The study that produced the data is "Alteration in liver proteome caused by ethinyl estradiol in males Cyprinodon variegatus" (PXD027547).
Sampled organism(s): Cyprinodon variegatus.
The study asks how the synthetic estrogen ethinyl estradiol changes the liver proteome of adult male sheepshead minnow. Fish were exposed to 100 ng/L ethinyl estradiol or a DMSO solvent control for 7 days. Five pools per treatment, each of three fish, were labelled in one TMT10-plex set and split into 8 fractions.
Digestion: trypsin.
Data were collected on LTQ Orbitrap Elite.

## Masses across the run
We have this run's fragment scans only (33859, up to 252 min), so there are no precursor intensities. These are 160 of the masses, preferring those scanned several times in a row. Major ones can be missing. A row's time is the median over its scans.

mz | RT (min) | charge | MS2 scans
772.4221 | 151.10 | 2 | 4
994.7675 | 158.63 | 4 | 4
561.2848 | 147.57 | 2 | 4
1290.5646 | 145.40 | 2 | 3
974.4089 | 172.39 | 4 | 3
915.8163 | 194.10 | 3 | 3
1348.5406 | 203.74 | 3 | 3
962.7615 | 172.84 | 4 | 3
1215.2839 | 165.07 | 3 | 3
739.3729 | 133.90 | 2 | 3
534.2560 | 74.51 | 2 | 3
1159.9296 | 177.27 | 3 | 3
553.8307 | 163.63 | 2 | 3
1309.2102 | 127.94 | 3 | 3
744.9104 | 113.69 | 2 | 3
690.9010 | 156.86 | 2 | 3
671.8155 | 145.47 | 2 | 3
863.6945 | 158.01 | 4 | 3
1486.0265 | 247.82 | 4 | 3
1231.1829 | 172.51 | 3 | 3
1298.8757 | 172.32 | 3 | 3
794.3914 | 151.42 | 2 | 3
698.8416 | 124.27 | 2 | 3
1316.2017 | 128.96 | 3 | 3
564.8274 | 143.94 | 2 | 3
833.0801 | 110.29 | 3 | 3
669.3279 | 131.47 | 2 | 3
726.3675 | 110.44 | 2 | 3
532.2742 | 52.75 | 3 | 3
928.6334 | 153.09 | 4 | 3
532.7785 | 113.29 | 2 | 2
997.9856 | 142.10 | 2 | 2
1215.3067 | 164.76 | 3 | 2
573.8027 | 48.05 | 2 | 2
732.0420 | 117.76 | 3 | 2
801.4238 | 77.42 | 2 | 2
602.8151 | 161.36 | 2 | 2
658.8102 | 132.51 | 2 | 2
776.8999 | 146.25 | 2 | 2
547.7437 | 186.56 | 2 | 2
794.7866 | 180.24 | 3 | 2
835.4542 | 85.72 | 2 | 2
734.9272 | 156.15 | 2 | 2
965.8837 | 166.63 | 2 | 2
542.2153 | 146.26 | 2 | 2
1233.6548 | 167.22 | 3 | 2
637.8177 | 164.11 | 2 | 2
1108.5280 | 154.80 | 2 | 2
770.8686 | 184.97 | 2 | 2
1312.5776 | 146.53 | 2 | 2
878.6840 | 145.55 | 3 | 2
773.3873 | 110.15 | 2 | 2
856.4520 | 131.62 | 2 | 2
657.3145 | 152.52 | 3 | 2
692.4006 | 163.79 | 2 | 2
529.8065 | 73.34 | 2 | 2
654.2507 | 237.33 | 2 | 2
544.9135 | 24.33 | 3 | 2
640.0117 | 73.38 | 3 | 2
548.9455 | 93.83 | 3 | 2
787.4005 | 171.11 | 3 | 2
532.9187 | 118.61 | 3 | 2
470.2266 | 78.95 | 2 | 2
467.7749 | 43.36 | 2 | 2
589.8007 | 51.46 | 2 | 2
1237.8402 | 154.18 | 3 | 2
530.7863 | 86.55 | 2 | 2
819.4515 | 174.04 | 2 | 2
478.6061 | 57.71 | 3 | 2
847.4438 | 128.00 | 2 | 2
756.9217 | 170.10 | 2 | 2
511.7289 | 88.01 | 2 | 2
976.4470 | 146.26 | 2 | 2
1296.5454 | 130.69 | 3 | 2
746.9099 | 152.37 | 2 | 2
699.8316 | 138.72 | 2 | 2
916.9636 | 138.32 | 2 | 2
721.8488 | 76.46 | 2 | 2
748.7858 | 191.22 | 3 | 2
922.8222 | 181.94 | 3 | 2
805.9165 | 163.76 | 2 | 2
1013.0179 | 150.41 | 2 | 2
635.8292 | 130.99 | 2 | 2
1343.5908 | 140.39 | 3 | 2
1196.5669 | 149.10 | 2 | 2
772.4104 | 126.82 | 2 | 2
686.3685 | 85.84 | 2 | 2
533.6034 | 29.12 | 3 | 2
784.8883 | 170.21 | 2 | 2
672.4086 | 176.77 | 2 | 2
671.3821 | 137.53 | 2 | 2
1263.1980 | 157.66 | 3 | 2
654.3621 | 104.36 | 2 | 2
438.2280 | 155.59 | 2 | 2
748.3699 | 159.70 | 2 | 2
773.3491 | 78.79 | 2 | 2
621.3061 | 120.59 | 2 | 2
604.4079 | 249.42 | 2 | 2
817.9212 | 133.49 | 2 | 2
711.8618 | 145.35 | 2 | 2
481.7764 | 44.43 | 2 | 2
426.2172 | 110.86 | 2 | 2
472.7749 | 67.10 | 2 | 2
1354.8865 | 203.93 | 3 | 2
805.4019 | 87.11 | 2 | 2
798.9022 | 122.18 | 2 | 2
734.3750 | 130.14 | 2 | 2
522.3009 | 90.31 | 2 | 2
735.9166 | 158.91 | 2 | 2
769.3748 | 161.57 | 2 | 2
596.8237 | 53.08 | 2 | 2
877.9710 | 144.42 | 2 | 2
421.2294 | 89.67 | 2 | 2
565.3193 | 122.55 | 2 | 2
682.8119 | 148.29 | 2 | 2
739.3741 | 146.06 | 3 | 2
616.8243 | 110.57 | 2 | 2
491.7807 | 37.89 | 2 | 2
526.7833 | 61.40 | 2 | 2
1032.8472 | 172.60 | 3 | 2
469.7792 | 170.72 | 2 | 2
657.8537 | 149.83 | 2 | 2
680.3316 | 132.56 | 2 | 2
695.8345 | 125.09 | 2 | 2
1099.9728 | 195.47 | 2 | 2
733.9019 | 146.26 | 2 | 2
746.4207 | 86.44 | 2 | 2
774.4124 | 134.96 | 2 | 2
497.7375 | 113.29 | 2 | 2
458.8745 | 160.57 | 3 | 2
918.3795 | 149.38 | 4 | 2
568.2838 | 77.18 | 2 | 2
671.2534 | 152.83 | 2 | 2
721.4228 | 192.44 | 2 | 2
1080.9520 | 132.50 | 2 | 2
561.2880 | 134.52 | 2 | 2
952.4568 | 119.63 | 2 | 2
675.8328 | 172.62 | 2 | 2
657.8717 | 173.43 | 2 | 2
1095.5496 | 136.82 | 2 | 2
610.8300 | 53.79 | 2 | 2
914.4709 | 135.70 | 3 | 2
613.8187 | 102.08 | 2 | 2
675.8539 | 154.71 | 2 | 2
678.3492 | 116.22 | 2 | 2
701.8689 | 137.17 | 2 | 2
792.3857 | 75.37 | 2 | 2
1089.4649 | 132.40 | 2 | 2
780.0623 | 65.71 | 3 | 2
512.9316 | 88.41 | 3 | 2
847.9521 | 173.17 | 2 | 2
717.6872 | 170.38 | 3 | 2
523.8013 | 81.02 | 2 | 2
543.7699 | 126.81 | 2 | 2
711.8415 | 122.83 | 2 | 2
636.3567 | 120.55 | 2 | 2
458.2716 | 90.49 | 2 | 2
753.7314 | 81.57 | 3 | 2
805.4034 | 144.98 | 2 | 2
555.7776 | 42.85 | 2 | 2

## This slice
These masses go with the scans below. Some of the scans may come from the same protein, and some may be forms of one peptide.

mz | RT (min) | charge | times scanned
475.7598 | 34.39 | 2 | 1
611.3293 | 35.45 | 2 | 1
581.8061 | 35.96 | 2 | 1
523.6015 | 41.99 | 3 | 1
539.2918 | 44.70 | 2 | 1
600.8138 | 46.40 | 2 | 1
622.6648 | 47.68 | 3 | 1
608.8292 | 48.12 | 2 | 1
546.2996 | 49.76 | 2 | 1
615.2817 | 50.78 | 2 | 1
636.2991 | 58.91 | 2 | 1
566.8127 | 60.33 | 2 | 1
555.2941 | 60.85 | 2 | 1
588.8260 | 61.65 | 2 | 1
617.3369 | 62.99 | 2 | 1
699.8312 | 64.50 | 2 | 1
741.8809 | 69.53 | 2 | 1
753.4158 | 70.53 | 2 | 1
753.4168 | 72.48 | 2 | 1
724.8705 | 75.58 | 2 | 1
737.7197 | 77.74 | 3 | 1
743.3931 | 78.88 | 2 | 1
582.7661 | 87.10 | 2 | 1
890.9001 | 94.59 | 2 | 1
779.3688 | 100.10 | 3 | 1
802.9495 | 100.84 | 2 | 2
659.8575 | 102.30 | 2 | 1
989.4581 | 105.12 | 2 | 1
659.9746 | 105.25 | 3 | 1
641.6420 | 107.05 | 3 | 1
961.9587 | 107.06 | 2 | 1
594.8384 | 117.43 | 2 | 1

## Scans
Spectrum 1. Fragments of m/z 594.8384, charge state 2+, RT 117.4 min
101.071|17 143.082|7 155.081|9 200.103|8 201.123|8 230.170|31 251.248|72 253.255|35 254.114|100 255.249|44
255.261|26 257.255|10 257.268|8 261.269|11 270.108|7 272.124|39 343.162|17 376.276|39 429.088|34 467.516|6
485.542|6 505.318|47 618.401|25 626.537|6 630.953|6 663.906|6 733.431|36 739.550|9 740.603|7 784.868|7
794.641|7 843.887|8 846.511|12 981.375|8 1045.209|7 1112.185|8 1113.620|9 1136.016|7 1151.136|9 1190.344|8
Peak identities: y_1 at 376.276, y_2 at 505.318, y_3 at 618.401, y_4 at 733.431, y_5 at 846.511, b_2 at 272.124, b_3 at 343.162, b_2-H2O at 254.114, QA internal at 200.103, immonium Q at 101.071, whole tag at 230.170
ID: (+42.01)-TQALDIEK(+229.16)
Chance of being right: 99%
Source protein: Protein-glutamine gamma-glutamyltransferase 2 (A0A3Q2DI56)

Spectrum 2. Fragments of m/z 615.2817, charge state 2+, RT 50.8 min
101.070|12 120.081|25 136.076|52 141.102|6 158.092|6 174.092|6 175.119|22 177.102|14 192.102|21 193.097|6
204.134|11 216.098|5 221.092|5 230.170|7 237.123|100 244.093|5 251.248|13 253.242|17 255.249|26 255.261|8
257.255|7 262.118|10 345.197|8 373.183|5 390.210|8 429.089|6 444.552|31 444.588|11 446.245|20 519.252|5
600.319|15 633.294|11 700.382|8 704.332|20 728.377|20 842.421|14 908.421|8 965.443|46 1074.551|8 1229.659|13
Peak identities: y_1 at 175.119, y_3 at 390.210, y_4 at 519.252, y_5 at 633.294, y_6 at 704.332, y_8 at 908.421, y_9 at 965.443, y_1-NH3 at 158.092, y_3-NH3 at 373.183, a_2 at 237.123, YG-CO internal at 193.097, NT internal at 216.098, YG internal at 221.092, NE internal at 244.093, GGF internal at 262.118, immonium F at 120.081, immonium Y at 136.076
ID: TYGGFANENTR
Chance of being right: 99%
Source protein: Heme binding protein 2 (A0A3Q2G4X8)

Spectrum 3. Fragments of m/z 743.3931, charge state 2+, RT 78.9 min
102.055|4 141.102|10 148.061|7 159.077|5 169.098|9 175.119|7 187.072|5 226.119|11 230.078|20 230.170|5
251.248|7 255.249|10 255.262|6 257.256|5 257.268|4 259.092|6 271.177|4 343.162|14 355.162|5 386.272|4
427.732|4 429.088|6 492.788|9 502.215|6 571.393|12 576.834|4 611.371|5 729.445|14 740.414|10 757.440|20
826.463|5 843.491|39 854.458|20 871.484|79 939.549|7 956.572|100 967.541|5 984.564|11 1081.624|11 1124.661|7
Peak identities: y_1 at 148.061, y_5 at 502.215, b_1 at 386.272, b_4 at 757.440, b_5 at 871.484, b_6 at 984.564, b_6²⁺ at 492.788, b_7 at 1081.624, b_8²⁺ at 576.834, y_2-H2O at 259.092, b_3-NH3 at 611.371, b_4-NH3 at 740.414, b_5-NH3 at 854.458, b_5-NH3²⁺ at 427.732, b_6-NH3 at 967.541, a_4 at 729.445, a_5 at 843.491, a_6 at 956.572, PAG internal at 226.119, PAGE internal at 355.162, immonium E at 102.055, whole tag at 230.170
ID: (+229.16)-RIEENLPAGEE
Chance of being right: 99%
Source protein: Trafficking protein particle complex subunit (A0A3Q2CSE3)

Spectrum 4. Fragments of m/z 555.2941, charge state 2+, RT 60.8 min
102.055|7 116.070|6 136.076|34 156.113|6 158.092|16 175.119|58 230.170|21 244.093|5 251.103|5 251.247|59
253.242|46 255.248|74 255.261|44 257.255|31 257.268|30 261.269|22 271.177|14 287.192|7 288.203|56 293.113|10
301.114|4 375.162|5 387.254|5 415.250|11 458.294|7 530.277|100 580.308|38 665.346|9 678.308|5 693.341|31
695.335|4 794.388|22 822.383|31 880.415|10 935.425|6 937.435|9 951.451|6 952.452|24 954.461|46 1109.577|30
Peak identities: y_1 at 175.119, y_2 at 288.203, y_4 at 580.308, y_5 at 695.335, b_1 at 287.192, b_2 at 415.250, b_3 at 530.277, b_4 at 693.341, b_5 at 822.383, y_1-NH3 at 158.092, y_2-NH3 at 271.177, y_5-NH3 at 678.308, a_2 at 387.254, a_4 at 665.346, a_5 at 794.388, precursor at 1109.577, QD internal at 244.093, YE internal at 293.113, immonium E at 102.055, immonium Y at 136.076, whole tag at 230.170
ID: (+229.16)-GQDYEIR
Chance of being right: 90%
Source protein: Heme binding protein 2 (A0A3Q2G4X8)

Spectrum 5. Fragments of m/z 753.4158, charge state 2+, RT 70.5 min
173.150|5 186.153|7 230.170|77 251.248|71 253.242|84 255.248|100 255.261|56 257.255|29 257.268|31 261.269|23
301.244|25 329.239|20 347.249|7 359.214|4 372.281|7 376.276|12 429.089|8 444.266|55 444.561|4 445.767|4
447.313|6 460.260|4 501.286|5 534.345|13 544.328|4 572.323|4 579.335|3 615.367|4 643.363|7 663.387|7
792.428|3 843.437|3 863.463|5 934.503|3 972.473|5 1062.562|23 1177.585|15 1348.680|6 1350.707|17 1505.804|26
Peak identities: y_1 at 376.276, y_2 at 447.313, y_3 at 534.345, y_4 at 663.387, y_5 at 792.428, y_6 at 863.463, y_7 at 934.503, y_9 at 1062.562, y_10 at 1177.585, b_1 at 329.239, b_2 at 444.266, b_3 at 501.286, b_4 at 572.323, b_5 at 643.363, b_7 at 843.437, b_8 at 972.473, a_1 at 301.244, a_4 at 544.328, a_5 at 615.367, whole tag at 230.170
ID: (+229.16)-VN(+0.98)GAAAEESAK(+229.16)
Chance of being right: 99%
Source protein: Proteoglycan 4-like (A0A3Q2E823)

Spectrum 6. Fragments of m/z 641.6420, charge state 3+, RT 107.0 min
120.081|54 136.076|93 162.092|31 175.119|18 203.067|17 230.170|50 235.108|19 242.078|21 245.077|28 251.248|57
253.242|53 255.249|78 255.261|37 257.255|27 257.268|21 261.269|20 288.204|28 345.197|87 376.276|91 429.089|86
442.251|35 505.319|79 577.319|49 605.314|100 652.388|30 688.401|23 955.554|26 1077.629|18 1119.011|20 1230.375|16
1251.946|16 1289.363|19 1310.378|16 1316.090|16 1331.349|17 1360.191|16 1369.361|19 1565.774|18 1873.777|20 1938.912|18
Peak identities: y_1 at 376.276, y_2 at 505.319, y_3 at 652.388, b_1 at 345.197, b_2 at 442.251, b_3 at 605.314, a_3 at 577.319, SD internal at 203.067, DE internal at 245.077, immonium F at 120.081, immonium Y at 136.076, whole tag at 230.170
ID: (+229.16)-DPYYGSDEDFEK(+229.16)
Chance of being right: 99%
Source protein: Low molecular weight phosphotyrosine protein phosphatase (A0A3Q2EGH1)

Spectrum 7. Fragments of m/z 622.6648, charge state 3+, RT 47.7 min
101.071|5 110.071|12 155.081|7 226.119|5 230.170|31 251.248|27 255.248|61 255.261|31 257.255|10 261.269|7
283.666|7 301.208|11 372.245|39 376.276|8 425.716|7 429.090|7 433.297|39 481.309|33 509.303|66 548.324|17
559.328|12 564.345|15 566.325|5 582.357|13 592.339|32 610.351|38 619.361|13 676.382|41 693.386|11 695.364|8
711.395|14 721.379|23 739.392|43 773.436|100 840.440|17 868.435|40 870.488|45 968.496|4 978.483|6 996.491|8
Peak identities: y_1 at 376.276, y_2 at 433.297, y_3 at 548.324, y_4 at 619.361, y_5 at 676.382, y_6 at 773.436, y_7 at 870.488, b_1 at 301.208, b_2 at 372.245, b_3 at 509.303, b_4 at 610.351, b_5 at 739.392, b_6 at 868.435, b_7 at 996.491, b_4-H2O at 592.339, b_5-H2O at 721.379, b_6-H2O²⁺ at 425.716, b_7-H2O at 978.483, a_3 at 481.309, a_4 at 582.357, a_5 at 711.395, a_6 at 840.440, a_7 at 968.496, PG internal at 155.081, QP internal at 226.119, immonium Q at 101.071, immonium H at 110.071, whole tag at 230.170
ID: (+229.16)-AAHTEEQPPGADGK(+229.16)
Chance of being right: 99%
Source protein: Proteoglycan 4-like (A0A3Q2E823)

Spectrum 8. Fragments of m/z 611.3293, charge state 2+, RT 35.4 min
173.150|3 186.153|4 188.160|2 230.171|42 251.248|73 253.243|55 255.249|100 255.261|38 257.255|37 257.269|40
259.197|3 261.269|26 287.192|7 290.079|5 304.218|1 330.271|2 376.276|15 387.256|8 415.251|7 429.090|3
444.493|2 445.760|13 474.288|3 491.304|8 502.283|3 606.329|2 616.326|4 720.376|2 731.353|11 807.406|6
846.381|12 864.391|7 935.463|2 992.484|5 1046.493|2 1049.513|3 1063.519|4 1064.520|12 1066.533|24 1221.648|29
Peak identities: y_1 at 376.276, y_2 at 491.304, y_3 at 606.329, y_4 at 720.376, y_5 at 807.406, y_6 at 935.463, b_1 at 287.192, b_2 at 415.251, b_3 at 502.283, b_4 at 616.326, b_5 at 731.353, b_6 at 846.381, a_1 at 259.197, a_2 at 387.256, a_3 at 474.288, precursor at 1221.648, whole tag at 230.171
ID: (+229.16)-GQSNDDK(+229.16)
Chance of being right: 90%
Source protein: Transmembrane 6 superfamily member 2a (A0A3Q2CFS2)

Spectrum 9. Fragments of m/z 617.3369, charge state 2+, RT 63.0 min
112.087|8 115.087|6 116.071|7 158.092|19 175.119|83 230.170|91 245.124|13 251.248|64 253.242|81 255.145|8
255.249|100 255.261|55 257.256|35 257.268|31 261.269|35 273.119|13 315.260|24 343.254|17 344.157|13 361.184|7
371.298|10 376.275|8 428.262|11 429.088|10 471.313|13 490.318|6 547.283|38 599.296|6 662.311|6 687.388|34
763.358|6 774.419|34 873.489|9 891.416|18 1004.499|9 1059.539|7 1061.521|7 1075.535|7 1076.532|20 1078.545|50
Peak identities: y_1 at 175.119, y_3 at 361.184, y_5 at 547.283, y_6 at 662.311, y_7 at 763.358, y_8 at 891.416, b_1 at 343.254, b_2 at 471.313, b_4 at 687.388, b_5 at 774.419, b_6 at 873.489, y_1-NH3 at 158.092, y_2-NH3 at 273.119, y_3-NH3 at 344.157, a_1 at 315.260, immonium R-NH3 at 112.087, whole tag at 230.170
ID: (+229.16)-IQTDSVADR
Chance of being right: 99%
Source protein: Porphobilinogen deaminase N-terminal domain-containing protein (A0A3Q2CR38)

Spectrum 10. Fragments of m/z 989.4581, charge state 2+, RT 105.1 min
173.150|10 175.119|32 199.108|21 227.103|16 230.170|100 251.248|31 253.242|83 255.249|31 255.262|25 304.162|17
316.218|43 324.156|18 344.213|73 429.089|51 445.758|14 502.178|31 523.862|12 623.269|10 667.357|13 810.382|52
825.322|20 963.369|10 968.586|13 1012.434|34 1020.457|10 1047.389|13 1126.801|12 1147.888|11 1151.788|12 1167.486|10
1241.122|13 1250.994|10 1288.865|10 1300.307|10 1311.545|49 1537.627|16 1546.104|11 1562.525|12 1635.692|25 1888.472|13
Peak identities: y_1 at 175.119, y_2 at 304.162, y_6 at 810.382, y_8 at 1012.434, y_11 at 1311.545, y_13 at 1537.627, b_1 at 344.213, b_4 at 667.357, a_1 at 316.218, PPE internal at 324.156, PSDSD internal at 502.178, PPEPSD internal at 623.269, whole tag at 230.170
ID: (+229.16)-NPPEPSDSDVFMEER
Chance of being right: 99%
Source protein: Heme binding protein 2 (A0A3Q2G4X8)

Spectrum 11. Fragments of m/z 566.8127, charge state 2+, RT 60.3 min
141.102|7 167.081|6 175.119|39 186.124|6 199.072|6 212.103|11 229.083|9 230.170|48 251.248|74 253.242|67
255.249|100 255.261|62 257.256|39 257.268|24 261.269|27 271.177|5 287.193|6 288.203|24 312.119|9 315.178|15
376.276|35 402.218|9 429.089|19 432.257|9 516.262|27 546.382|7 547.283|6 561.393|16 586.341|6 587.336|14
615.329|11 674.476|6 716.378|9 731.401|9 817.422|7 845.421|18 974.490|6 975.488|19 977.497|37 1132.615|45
Peak identities: y_1 at 175.119, y_2 at 288.203, y_6 at 731.401, b_1 at 287.193, b_2 at 402.218, b_3 at 516.262, b_4 at 615.329, b_5 at 716.378, b_6 at 845.421, y_2-NH3 at 271.177, a_4 at 587.336, a_6 at 817.422, precursor at 1132.615, whole tag at 230.170
ID: (+229.16)-GDNVTEIR
Chance of being right: 90%
Source protein: Trafficking protein particle complex subunit (A0A3Q2CSE3)

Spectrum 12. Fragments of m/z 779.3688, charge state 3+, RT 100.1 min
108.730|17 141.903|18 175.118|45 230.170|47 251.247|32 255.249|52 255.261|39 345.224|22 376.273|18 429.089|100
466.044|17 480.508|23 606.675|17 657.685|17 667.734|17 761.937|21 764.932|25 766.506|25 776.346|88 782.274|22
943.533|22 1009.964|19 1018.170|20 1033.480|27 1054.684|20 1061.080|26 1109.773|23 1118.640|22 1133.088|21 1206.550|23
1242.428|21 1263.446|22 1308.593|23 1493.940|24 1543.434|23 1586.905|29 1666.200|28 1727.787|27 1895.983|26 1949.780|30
Peak identities: y_1 at 175.118, y_3 at 345.224, y_11 at 1206.550, b_5 at 776.346, b_8 at 1033.480, whole tag at 230.170
ID: (+229.16)-MENGDLGSPSSTENEVDAVR
Chance of being right: 90%
Source protein: Proteoglycan 4-like (A0A3Q2E823)

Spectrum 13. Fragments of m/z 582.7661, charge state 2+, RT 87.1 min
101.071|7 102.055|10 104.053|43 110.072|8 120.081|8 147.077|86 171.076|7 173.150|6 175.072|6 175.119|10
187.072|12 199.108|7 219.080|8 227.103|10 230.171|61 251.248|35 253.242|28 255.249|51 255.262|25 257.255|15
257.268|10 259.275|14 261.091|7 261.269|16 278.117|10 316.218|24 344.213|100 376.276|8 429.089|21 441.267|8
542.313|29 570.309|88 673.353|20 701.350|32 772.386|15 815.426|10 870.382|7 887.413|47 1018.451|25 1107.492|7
Peak identities: y_1 at 147.077, y_2 at 278.117, b_1 at 344.213, b_2 at 441.267, b_3 at 570.309, b_4 at 701.350, b_5 at 772.386, b_6 at 887.413, b_7 at 1018.451, y_2-NH3 at 261.091, b_6-NH3 at 870.382, a_1 at 316.218, a_3 at 542.313, a_4 at 673.353, AD internal at 187.072, PE-CO internal at 199.108, PE internal at 227.103, immonium Q at 101.071, immonium E at 102.055, immonium M at 104.053, whole tag at 230.171
ID: (+229.16)-NPEMADMQ
Chance of being right: 99%
Source protein: Tetratricopeptide repeat protein 36 (A0A3Q2FQW4)

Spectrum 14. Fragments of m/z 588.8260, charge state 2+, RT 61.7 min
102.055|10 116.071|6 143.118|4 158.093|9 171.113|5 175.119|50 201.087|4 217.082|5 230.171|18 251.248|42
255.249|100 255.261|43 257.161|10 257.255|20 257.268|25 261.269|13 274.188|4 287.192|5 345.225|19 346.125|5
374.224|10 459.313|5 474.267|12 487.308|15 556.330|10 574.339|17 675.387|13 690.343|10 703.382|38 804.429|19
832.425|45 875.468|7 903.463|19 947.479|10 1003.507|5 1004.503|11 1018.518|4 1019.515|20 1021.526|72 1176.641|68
Peak identities: y_1 at 175.119, y_2 at 274.188, y_3 at 345.225, y_4 at 474.267, y_6 at 690.343, b_1 at 287.192, b_2 at 374.224, b_3 at 487.308, b_4 at 574.339, b_5 at 703.382, b_6 at 832.425, b_7 at 903.463, y_1-NH3 at 158.093, y_2-NH3 at 257.161, b_4-H2O at 556.330, a_3 at 459.313, a_5 at 675.387, a_6 at 804.429, a_7 at 875.468, precursor at 1176.641, SEE internal at 346.125, immonium E at 102.055, whole tag at 230.171
ID: (+229.16)-GSLSEEAVR
Chance of being right: 99%
Source protein: Bifunctional purine biosynthesis protein ATIC (A0A3Q2CR96)

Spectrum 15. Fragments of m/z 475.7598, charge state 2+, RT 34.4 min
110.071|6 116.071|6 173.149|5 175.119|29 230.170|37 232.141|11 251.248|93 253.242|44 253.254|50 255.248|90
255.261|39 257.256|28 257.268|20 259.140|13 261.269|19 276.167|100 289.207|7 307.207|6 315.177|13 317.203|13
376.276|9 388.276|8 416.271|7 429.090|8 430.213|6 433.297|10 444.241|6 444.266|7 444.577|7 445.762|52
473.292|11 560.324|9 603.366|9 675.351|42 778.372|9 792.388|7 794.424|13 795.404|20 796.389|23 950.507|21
Peak identities: y_1 at 175.119, y_2 at 276.167, b_1 at 317.203, b_2 at 416.271, b_3 at 473.292, b_4 at 560.324, b_5 at 675.351, y_2-NH3 at 259.140, a_1 at 289.207, a_2 at 388.276, precursor at 950.507, whole tag at 230.170
ID: (+229.16)-SVGSDTR
Chance of being right: 85%
Source protein: Protein-glutamine gamma-glutamyltransferase 2 (A0A3Q2DI56)

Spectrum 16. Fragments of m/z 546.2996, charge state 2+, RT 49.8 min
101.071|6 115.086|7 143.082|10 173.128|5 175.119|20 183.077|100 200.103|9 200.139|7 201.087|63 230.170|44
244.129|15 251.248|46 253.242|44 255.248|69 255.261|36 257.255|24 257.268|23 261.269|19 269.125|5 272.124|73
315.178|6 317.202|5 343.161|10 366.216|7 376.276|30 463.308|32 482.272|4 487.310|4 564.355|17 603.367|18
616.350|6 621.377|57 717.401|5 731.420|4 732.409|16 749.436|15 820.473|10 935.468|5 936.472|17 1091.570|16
Peak identities: y_1 at 376.276, y_2 at 463.308, y_3 at 564.355, y_4 at 621.377, y_5 at 749.436, y_6 at 820.473, b_2 at 201.087, b_3 at 272.124, b_4 at 343.161, y_4-H2O at 603.367, y_5-H2O at 731.420, y_5-NH3 at 732.409, y_5-H2O²⁺ at 366.216, b_2-H2O at 183.077, a_3 at 244.129, AA-CO internal at 115.086, AA internal at 143.082, AQ internal at 200.103, immonium Q at 101.071, whole tag at 230.170
ID: (+42.01)-SAAAQGTSK(+229.16)
Chance of being right: 99%
Source protein: Very-long-chain (3R)-3-hydroxyacyl-CoA dehydratase (A0A3Q2CZV6)

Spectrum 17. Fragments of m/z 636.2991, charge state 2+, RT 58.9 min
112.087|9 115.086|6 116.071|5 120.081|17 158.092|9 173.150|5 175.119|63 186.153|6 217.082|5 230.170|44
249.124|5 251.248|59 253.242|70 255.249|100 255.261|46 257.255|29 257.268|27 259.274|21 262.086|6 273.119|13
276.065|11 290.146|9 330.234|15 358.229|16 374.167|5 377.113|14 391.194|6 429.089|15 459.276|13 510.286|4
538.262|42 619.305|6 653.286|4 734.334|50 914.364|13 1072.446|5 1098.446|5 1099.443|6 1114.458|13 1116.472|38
Peak identities: y_1 at 175.119, y_2 at 290.146, y_3 at 391.194, y_4 at 538.262, y_5 at 653.286, y_7 at 914.364, b_1 at 358.229, b_2 at 459.276, b_3 at 619.305, b_4 at 734.334, y_1-NH3 at 158.092, y_2-NH3 at 273.119, y_3-NH3 at 374.167, a_1 at 330.234, TC(+57.02)D internal at 377.113, immonium R-NH3 at 112.087, immonium F at 120.081, whole tag at 230.170
ID: (+229.16)-QTC(+57.02)DFTDR
Chance of being right: 99%
Source protein: Cathepsin F (A0A3Q2DEW6)

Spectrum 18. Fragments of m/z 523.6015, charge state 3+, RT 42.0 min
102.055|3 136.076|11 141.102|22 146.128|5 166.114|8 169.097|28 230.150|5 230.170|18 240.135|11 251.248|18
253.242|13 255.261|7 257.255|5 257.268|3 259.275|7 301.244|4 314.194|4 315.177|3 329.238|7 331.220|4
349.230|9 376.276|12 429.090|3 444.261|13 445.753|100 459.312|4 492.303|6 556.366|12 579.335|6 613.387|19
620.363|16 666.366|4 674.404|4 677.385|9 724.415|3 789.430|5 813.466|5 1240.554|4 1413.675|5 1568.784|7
Peak identities: y_2 at 331.220, y_2²⁺ at 166.114, y_10 at 1240.554, b_1 at 329.238, b_2 at 492.303, b_3 at 579.335, b_4 at 666.366, y_2-NH3 at 314.194, a_1 at 301.244, precursor at 1568.784, immonium E at 102.055, immonium Y at 136.076, whole tag at 230.170
ID: (+229.16)-VYSSQEEADRR
Chance of being right: 90%
Source protein: Cathepsin F (A0A3Q2DEW6)

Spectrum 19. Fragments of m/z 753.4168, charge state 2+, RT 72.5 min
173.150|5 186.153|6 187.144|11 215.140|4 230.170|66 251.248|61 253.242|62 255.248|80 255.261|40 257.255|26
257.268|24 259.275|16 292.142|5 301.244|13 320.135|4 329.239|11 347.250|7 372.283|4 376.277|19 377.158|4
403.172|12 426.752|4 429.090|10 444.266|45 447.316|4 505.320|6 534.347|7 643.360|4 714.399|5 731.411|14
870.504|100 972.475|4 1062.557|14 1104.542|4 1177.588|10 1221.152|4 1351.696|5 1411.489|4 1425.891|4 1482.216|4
The same precursor as scan 5, but 2 min later. Shared peaks include scan 5's b_2, b_5, b_8, y_1, y_2, y_3, y_9 and y_10.
Peak identities: y_1 at 376.277, y_2 at 447.316, y_3 at 534.347, y_9 at 1062.557, y_10 at 1177.588, b_1 at 329.239, b_2 at 444.266, b_5 at 643.360, b_6 at 714.399, b_8 at 972.475, a_1 at 301.244, whole tag at 230.170
ID: (+229.16)-VN(+0.98)GAAAEESAK(+229.16)
Chance of being right: 99%
Source protein: Proteoglycan 4-like (A0A3Q2E823)

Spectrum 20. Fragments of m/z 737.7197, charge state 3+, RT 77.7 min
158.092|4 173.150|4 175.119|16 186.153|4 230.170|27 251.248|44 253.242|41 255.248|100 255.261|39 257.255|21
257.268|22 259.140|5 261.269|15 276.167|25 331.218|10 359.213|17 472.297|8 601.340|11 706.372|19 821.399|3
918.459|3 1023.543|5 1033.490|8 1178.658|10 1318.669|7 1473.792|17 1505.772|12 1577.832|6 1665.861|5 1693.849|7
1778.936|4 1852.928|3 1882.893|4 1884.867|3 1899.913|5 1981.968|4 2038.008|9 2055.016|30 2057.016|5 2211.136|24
Peak identities: y_1 at 175.119, y_2 at 276.167, y_6 at 706.372, y_7 at 821.399, y_8 at 1178.658, y_14 at 1852.928, b_1 at 359.213, b_2 at 472.297, b_3 at 601.340, b_6 at 918.459, b_7 at 1033.490, b_9 at 1505.772, b_11 at 1693.849, y_1-NH3 at 158.092, y_2-NH3 at 259.140, a_1 at 331.218, a_11 at 1665.861, precursor at 2211.136, whole tag at 230.170
ID: (+229.16)-EIETSEDK(+229.16)DTSLETR
Chance of being right: 99%
Source protein: Bifunctional purine biosynthesis protein ATIC (A0A3Q2CR96)

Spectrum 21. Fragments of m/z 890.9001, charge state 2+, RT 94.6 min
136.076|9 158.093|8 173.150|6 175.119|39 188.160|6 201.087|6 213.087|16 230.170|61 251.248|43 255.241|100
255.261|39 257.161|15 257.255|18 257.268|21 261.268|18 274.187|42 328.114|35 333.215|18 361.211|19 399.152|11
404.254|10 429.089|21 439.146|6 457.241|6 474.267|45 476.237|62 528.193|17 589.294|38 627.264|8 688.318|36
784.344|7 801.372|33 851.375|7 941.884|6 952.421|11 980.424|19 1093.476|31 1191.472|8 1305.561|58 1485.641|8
Peak identities: y_1 at 175.119, y_2 at 274.187, y_4 at 474.267, y_5 at 589.294, y_7 at 801.372, y_9 at 1093.476, y_11 at 1305.561, b_1 at 361.211, b_2 at 476.237, b_4 at 688.318, b_5 at 851.375, b_6 at 980.424, y_1-NH3 at 158.093, y_2-NH3 at 257.161, y_4-NH3 at 457.241, y_7-NH3 at 784.344, y_10-NH3 at 1191.472, a_1 at 333.215, AE internal at 201.087, DP internal at 213.087, DPD internal at 328.114, PDDA internal at 399.152, PDDAE internal at 528.193, PDDAEV internal at 627.264, immonium Y at 136.076, whole tag at 230.170
ID: (+229.16)-MDPDYEPDDAEVR
Chance of being right: 99%
Source protein: Bifunctional purine biosynthesis protein ATIC (A0A3Q2CR96)

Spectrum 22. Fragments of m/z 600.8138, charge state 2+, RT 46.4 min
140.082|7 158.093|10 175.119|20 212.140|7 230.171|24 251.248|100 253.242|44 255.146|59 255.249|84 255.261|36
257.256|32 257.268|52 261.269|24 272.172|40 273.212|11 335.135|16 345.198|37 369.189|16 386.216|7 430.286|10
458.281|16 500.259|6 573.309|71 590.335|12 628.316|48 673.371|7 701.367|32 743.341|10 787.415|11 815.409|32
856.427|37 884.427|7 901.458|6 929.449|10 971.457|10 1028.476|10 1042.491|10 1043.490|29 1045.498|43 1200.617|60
Peak identities: y_1 at 175.119, y_2 at 272.172, y_3 at 386.216, y_4 at 500.259, y_5 at 628.316, y_6 at 743.341, y_7 at 856.427, b_1 at 345.198, b_2 at 458.281, b_3 at 573.309, b_4 at 701.367, b_5 at 815.409, b_6 at 929.449, y_1-NH3 at 158.093, y_2-NH3 at 255.146, y_3-NH3 at 369.189, a_2 at 430.286, a_4 at 673.371, a_5 at 787.415, a_6 at 901.458, precursor at 1200.617, whole tag at 230.171
ID: (+229.16)-DLDQNNPR
Chance of being right: 99%
Source protein: Cytochrome P450, family 2, subfamily N, polypeptide 13 (A0A3Q2CA26)

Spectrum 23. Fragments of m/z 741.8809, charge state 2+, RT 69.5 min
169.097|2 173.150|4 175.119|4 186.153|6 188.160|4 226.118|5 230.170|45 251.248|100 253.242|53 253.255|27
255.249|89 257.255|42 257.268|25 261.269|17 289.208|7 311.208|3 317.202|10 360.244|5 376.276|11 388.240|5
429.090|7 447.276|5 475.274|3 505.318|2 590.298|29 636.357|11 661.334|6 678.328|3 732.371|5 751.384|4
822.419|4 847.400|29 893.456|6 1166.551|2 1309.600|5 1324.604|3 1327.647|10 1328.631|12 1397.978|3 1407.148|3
Peak identities: y_1 at 376.276, y_2 at 505.318, y_3 at 636.357, y_4 at 751.384, y_5 at 822.419, y_6 at 893.456, y_9 at 1166.551, b_1 at 317.202, b_2 at 388.240, b_3 at 475.274, b_4 at 590.298, b_5 at 661.334, b_6 at 732.371, b_7 at 847.400, a_1 at 289.208, a_2 at 360.244, a_3 at 447.276, whole tag at 230.170
ID: (+229.16)-SASDAADMEK(+229.16)
Chance of being right: 99%
Source protein: Bifunctional purine biosynthesis protein ATIC (A0A3Q2CR96)

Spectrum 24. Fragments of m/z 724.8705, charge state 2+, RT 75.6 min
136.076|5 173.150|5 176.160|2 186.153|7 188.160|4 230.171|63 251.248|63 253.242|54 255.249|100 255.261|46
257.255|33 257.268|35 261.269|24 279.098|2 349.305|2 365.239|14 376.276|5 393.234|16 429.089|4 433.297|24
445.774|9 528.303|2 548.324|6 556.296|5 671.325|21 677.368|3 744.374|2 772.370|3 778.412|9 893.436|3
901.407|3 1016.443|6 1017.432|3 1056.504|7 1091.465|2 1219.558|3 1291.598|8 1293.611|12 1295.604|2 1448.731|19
Peak identities: y_4 at 548.324, y_5 at 677.368, y_8 at 1056.504, b_1 at 393.234, b_4 at 772.370, b_5 at 901.407, a_1 at 365.239, a_4 at 744.374, precursor at 1448.731, immonium Y at 136.076, whole tag at 230.171
ID: (+229.16)-YSEYELIM(+15.99)R
Chance of being right: 40%
Source protein: Small ribosomal subunit protein mS26 (A0A3Q2DBI5), if the peptide is right

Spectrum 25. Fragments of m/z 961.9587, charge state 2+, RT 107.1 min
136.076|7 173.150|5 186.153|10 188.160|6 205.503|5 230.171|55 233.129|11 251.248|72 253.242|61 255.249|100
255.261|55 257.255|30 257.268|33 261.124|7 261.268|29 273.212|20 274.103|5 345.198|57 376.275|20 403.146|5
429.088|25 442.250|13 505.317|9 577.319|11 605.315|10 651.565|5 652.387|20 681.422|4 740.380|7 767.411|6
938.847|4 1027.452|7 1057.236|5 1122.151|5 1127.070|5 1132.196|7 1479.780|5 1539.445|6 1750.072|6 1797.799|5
Same neutral mass as scan 6, in a different charge state and at about the same time. The peaks in common include that scan's b_1, b_2, b_3, y_1, y_2 and y_3.
Peak identities: y_1 at 376.275, y_2 at 505.317, y_3 at 652.387, y_4 at 767.411, b_1 at 345.198, b_2 at 442.250, b_3 at 605.315, b_7 at 1027.452, a_3 at 577.319, immonium Y at 136.076, whole tag at 230.171
ID: (+229.16)-DPYYGSDEDFEK(+229.16)
Chance of being right: 99%
Source protein: Low molecular weight phosphotyrosine protein phosphatase (A0A3Q2EGH1)

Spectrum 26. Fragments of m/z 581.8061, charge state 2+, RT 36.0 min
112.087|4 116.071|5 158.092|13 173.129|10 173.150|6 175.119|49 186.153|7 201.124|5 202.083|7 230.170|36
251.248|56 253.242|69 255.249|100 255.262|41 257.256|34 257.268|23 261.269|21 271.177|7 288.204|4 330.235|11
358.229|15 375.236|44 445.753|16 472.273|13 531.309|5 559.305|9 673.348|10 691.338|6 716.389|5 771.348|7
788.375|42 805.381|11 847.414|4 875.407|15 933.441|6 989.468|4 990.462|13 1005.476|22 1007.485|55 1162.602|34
Peak identities: y_1 at 175.119, y_2 at 288.204, y_3 at 375.236, y_6 at 691.338, y_7 at 805.381, b_1 at 358.229, b_2 at 472.273, b_3 at 559.305, b_4 at 673.348, b_5 at 788.375, b_6 at 875.407, y_1-NH3 at 158.092, y_2-NH3 at 271.177, b_5-NH3 at 771.348, a_1 at 330.235, a_3 at 531.309, a_6 at 847.414, precursor at 1162.602, immonium R-NH3 at 112.087, whole tag at 230.170
ID: (+229.16)-QNSNDSLR
Chance of being right: 99%
Source protein: Actinin alpha 4 (A0A3Q2DD20)

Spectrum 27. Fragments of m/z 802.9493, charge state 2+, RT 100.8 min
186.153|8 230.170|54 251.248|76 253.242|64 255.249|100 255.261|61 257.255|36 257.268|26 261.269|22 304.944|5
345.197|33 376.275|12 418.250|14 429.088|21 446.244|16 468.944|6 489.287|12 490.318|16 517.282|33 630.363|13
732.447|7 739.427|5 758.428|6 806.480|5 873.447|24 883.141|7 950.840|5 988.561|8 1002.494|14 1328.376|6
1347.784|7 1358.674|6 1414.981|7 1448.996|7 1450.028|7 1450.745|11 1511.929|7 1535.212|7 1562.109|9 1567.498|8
Peak identities: y_1 at 376.275, y_2 at 490.318, y_4 at 732.447, b_1 at 345.197, b_2 at 446.244, b_3 at 517.282, b_4 at 630.363, b_5 at 758.428, b_6 at 873.447, b_7 at 1002.494, a_2 at 418.250, a_3 at 489.287, whole tag at 230.170
ID: (+229.16)-DTALQDELNK(+229.16)
Chance of being right: 99%
Source protein: Actinin alpha 4 (A0A3Q2DD20)

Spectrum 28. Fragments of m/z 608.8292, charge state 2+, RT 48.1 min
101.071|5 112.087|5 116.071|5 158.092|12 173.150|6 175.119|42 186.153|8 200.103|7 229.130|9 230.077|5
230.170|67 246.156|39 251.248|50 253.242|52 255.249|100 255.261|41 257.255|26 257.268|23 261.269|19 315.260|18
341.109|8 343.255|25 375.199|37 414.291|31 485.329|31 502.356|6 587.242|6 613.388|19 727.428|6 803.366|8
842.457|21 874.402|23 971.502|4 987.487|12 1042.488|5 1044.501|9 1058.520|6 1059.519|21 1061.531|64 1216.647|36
Peak identities: y_1 at 175.119, y_2 at 246.156, y_3 at 375.199, y_7 at 803.366, y_8 at 874.402, b_1 at 343.255, b_2 at 414.291, b_3 at 485.329, b_4 at 613.388, b_5 at 727.428, b_6 at 842.457, b_7 at 971.502, y_1-NH3 at 158.092, y_2-NH3 at 229.130, y_5-NH3 at 587.242, a_1 at 315.260, precursor at 1216.647, immonium Q at 101.071, immonium R-NH3 at 112.087, whole tag at 230.170
ID: (+229.16)-LAAQNDEAR
Chance of being right: 99%
Source protein: Tetratricopeptide repeat protein 36 (A0A3Q2FQW4)

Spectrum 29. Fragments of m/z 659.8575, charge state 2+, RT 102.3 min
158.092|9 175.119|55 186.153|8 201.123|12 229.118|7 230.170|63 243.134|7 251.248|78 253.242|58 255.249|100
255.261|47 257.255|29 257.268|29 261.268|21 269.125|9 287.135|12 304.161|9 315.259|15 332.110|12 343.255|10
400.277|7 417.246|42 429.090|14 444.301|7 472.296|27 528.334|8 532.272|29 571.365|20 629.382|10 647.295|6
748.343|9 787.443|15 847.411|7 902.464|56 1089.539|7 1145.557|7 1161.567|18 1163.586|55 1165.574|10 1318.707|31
Peak identities: y_1 at 175.119, y_2 at 304.161, y_3 at 417.246, y_4 at 532.272, y_5 at 647.295, y_6 at 748.343, y_7 at 847.411, b_1 at 343.255, b_2 at 472.296, b_3 at 571.365, b_5 at 787.443, b_6 at 902.464, y_1-NH3 at 158.092, y_2-NH3 at 287.135, a_1 at 315.259, a_2 at 444.301, precursor at 1318.707, TDD internal at 332.110, whole tag at 230.170
ID: (+229.16)-LEVTDDLER
Chance of being right: 99%
Source protein: Protein phosphatase 1A (A0A3Q2CL61)

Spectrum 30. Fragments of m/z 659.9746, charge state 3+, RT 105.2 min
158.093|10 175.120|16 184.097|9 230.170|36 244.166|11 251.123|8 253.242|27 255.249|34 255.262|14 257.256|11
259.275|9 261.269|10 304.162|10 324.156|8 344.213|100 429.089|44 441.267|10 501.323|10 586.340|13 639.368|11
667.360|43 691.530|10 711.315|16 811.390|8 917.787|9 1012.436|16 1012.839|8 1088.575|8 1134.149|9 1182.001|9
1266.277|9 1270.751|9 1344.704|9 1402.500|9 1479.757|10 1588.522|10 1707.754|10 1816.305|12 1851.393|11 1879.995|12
The same neutral mass as scan 10, at another charge and at about the same time. The peaks in common include that scan's b_1, b_4, y_1, y_2 and y_8.
Peak identities: y_1 at 175.120, y_2 at 304.162, y_5 at 711.315, y_8 at 1012.436, b_1 at 344.213, b_2 at 441.267, b_4 at 667.360, y_1-NH3 at 158.093, a_4 at 639.368, PPE internal at 324.156, whole tag at 230.170
ID: (+229.16)-NPPEPSDSDVFMEER
Chance of being right: 99%
Source protein: Heme binding protein 2 (A0A3Q2G4X8)

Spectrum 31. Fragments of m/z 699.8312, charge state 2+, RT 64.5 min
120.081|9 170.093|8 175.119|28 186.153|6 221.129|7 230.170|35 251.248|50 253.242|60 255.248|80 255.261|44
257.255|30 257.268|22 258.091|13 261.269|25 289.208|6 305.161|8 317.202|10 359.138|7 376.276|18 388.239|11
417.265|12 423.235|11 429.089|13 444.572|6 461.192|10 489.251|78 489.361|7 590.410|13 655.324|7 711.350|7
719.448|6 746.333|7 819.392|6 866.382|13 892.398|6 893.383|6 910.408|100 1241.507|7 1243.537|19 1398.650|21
Peak identities: y_1 at 175.119, y_3 at 423.235, y_7 at 910.408, b_1 at 317.202, b_3 at 489.251, b_5 at 746.333, y_2-NH3 at 305.161, y_7-H2O at 892.398, y_7-NH3 at 893.383, a_1 at 289.208, precursor at 1398.650, PC(+57.02)T internal at 359.138, immonium F at 120.081, whole tag at 230.170
ID: (+229.16)-SGDPC(+57.02)TETFR
Chance of being right: 99%
Source protein: TP53 regulated inhibitor of apoptosis 1 (A0A3Q2DY32)

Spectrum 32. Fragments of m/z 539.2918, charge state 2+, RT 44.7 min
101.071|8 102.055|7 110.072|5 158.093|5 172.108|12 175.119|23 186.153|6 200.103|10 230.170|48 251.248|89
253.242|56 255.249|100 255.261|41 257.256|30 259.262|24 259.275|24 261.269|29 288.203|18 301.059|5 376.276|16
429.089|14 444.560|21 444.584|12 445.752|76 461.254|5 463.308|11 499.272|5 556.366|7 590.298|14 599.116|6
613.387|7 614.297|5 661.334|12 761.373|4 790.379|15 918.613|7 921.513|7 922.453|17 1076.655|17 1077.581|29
Peak identities: y_1 at 175.119, y_2 at 288.203, y_7 at 761.373, b_3 at 461.254, b_4 at 590.298, b_5 at 661.334, b_6 at 790.379, y_1-NH3 at 158.093, immonium E at 102.055, whole tag at 230.170
ID: (+229.16)-SGSEAELR
Chance of being right: 90%
Source protein: Alpha-amylase (A0A3Q2D573)

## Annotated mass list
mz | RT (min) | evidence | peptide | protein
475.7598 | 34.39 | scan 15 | (+229.16)-SVGSDTR | Protein-glutamine gamma-glutamyltransferase 2 (A0A3Q2DI56)
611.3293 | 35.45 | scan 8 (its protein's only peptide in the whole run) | (+229.16)-GQSNDDK(+229.16) | Transmembrane 6 superfamily member 2a (A0A3Q2CFS2) (rests on one peptide)
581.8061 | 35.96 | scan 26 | (+229.16)-QNSNDSLR | Actinin alpha 4 (A0A3Q2DD20)
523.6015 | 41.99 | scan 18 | (+229.16)-VYSSQEEADRR | Cathepsin F (A0A3Q2DEW6)
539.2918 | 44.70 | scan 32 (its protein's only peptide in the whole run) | (+229.16)-SGSEAELR | Alpha-amylase (A0A3Q2D573) (rests on one peptide)
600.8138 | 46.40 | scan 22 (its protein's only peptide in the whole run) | (+229.16)-DLDQNNPR | Cytochrome P450, family 2, subfamily N, polypeptide 13 (A0A3Q2CA26) (rests on one peptide)
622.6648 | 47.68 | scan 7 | (+229.16)-AAHTEEQPPGADGK(+229.16) | Proteoglycan 4-like (A0A3Q2E823)
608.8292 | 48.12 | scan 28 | (+229.16)-LAAQNDEAR | Tetratricopeptide repeat protein 36 (A0A3Q2FQW4)
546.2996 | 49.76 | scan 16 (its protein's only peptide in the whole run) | (+42.01)-SAAAQGTSK(+229.16) | Very-long-chain (3R)-3-hydroxyacyl-CoA dehydratase (A0A3Q2CZV6) (rests on one peptide)
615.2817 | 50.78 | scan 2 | TYGGFANENTR | Heme binding protein 2 (A0A3Q2G4X8)
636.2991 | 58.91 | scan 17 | (+229.16)-QTC(+57.02)DFTDR | Cathepsin F (A0A3Q2DEW6)
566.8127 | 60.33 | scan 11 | (+229.16)-GDNVTEIR | Trafficking protein particle complex subunit (A0A3Q2CSE3)
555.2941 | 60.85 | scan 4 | (+229.16)-GQDYEIR | Heme binding protein 2 (A0A3Q2G4X8)
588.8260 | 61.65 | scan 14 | (+229.16)-GSLSEEAVR | Bifunctional purine biosynthesis protein ATIC (A0A3Q2CR96)
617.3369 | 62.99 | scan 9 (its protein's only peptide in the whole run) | (+229.16)-IQTDSVADR | Porphobilinogen deaminase N-terminal domain-containing protein (A0A3Q2CR38) (rests on one peptide)
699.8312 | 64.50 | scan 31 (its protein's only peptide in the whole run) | (+229.16)-SGDPC(+57.02)TETFR | TP53 regulated inhibitor of apoptosis 1 (A0A3Q2DY32) (rests on one peptide)
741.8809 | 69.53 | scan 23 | (+229.16)-SASDAADMEK(+229.16) | Bifunctional purine biosynthesis protein ATIC (A0A3Q2CR96)
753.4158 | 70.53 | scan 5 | (+229.16)-VN(+0.98)GAAAEESAK(+229.16) | Proteoglycan 4-like (A0A3Q2E823)
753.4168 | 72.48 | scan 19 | (+229.16)-VN(+0.98)GAAAEESAK(+229.16) | Proteoglycan 4-like (A0A3Q2E823)
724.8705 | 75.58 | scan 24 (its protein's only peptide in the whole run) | (+229.16)-YSEYELIM(+15.99)R (only a guess) | Small ribosomal subunit protein mS26 (A0A3Q2DBI5), if the peptide is right (rests on one peptide)
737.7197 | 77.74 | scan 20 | (+229.16)-EIETSEDK(+229.16)DTSLETR | Bifunctional purine biosynthesis protein ATIC (A0A3Q2CR96)
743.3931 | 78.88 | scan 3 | (+229.16)-RIEENLPAGEE | Trafficking protein particle complex subunit (A0A3Q2CSE3)
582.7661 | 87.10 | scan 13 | (+229.16)-NPEMADMQ | Tetratricopeptide repeat protein 36 (A0A3Q2FQW4)
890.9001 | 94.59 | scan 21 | (+229.16)-MDPDYEPDDAEVR | Bifunctional purine biosynthesis protein ATIC (A0A3Q2CR96)
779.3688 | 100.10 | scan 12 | (+229.16)-MENGDLGSPSSTENEVDAVR | Proteoglycan 4-like (A0A3Q2E823)
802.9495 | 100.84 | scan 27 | (+229.16)-DTALQDELNK(+229.16) | Actinin alpha 4 (A0A3Q2DD20)
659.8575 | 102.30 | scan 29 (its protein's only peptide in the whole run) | (+229.16)-LEVTDDLER | Protein phosphatase 1A (A0A3Q2CL61) (rests on one peptide)
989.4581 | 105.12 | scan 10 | (+229.16)-NPPEPSDSDVFMEER | Heme binding protein 2 (A0A3Q2G4X8)
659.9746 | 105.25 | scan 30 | (+229.16)-NPPEPSDSDVFMEER | Heme binding protein 2 (A0A3Q2G4X8)
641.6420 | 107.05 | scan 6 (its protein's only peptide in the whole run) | (+229.16)-DPYYGSDEDFEK(+229.16) | Low molecular weight phosphotyrosine protein phosphatase (A0A3Q2EGH1) (rests on one peptide)
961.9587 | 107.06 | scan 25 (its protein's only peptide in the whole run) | (+229.16)-DPYYGSDEDFEK(+229.16) | Low molecular weight phosphotyrosine protein phosphatase (A0A3Q2EGH1) (rests on one peptide)
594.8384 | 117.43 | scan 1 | (+42.01)-TQALDIEK(+229.16) | Protein-glutamine gamma-glutamyltransferase 2 (A0A3Q2DI56)

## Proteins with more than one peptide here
- Scans 1 and 15: 2 peptides of Protein-glutamine gamma-glutamyltransferase 2 (A0A3Q2DI56). These scans cover residues 2-9 and 420-426 of its 678 residues.
- Scans 2, 4, 10 and 30: 3 peptides of Heme binding protein 2 (A0A3Q2G4X8). These scans cover residues 26-32, 109-123 and 132-142 of its 191 residues.
- Scans 3 and 11: 2 peptides of Trafficking protein particle complex subunit (A0A3Q2CSE3). These scans cover residues 157-164 and 170-180 of its 180 residues.
- Scans 5, 7, 12 and 19: 3 peptides of Proteoglycan 4-like (A0A3Q2E823). These scans cover residues 26-36, 79-92 and 464-483 of its 551 residues.
- Scans 13 and 28: 2 peptides of Tetratricopeptide repeat protein 36 (A0A3Q2FQW4). These scans cover residues 131-139 and 180-187 of its 187 residues.
- Scans 14, 20, 21 and 23: 4 peptides of Bifunctional purine biosynthesis protein ATIC (A0A3Q2CR96). These scans cover residues 81-90, 157-171, 367-379 and 407-415 of its 591 residues.
- Scans 17 and 18: 2 peptides of Cathepsin F (A0A3Q2DEW6). These scans cover residues 183-193 and 351-358 of its 471 residues.
- Scans 26 and 27: 2 peptides of Actinin alpha 4 (A0A3Q2DD20). These scans cover residues 621-638 of its 898 residues.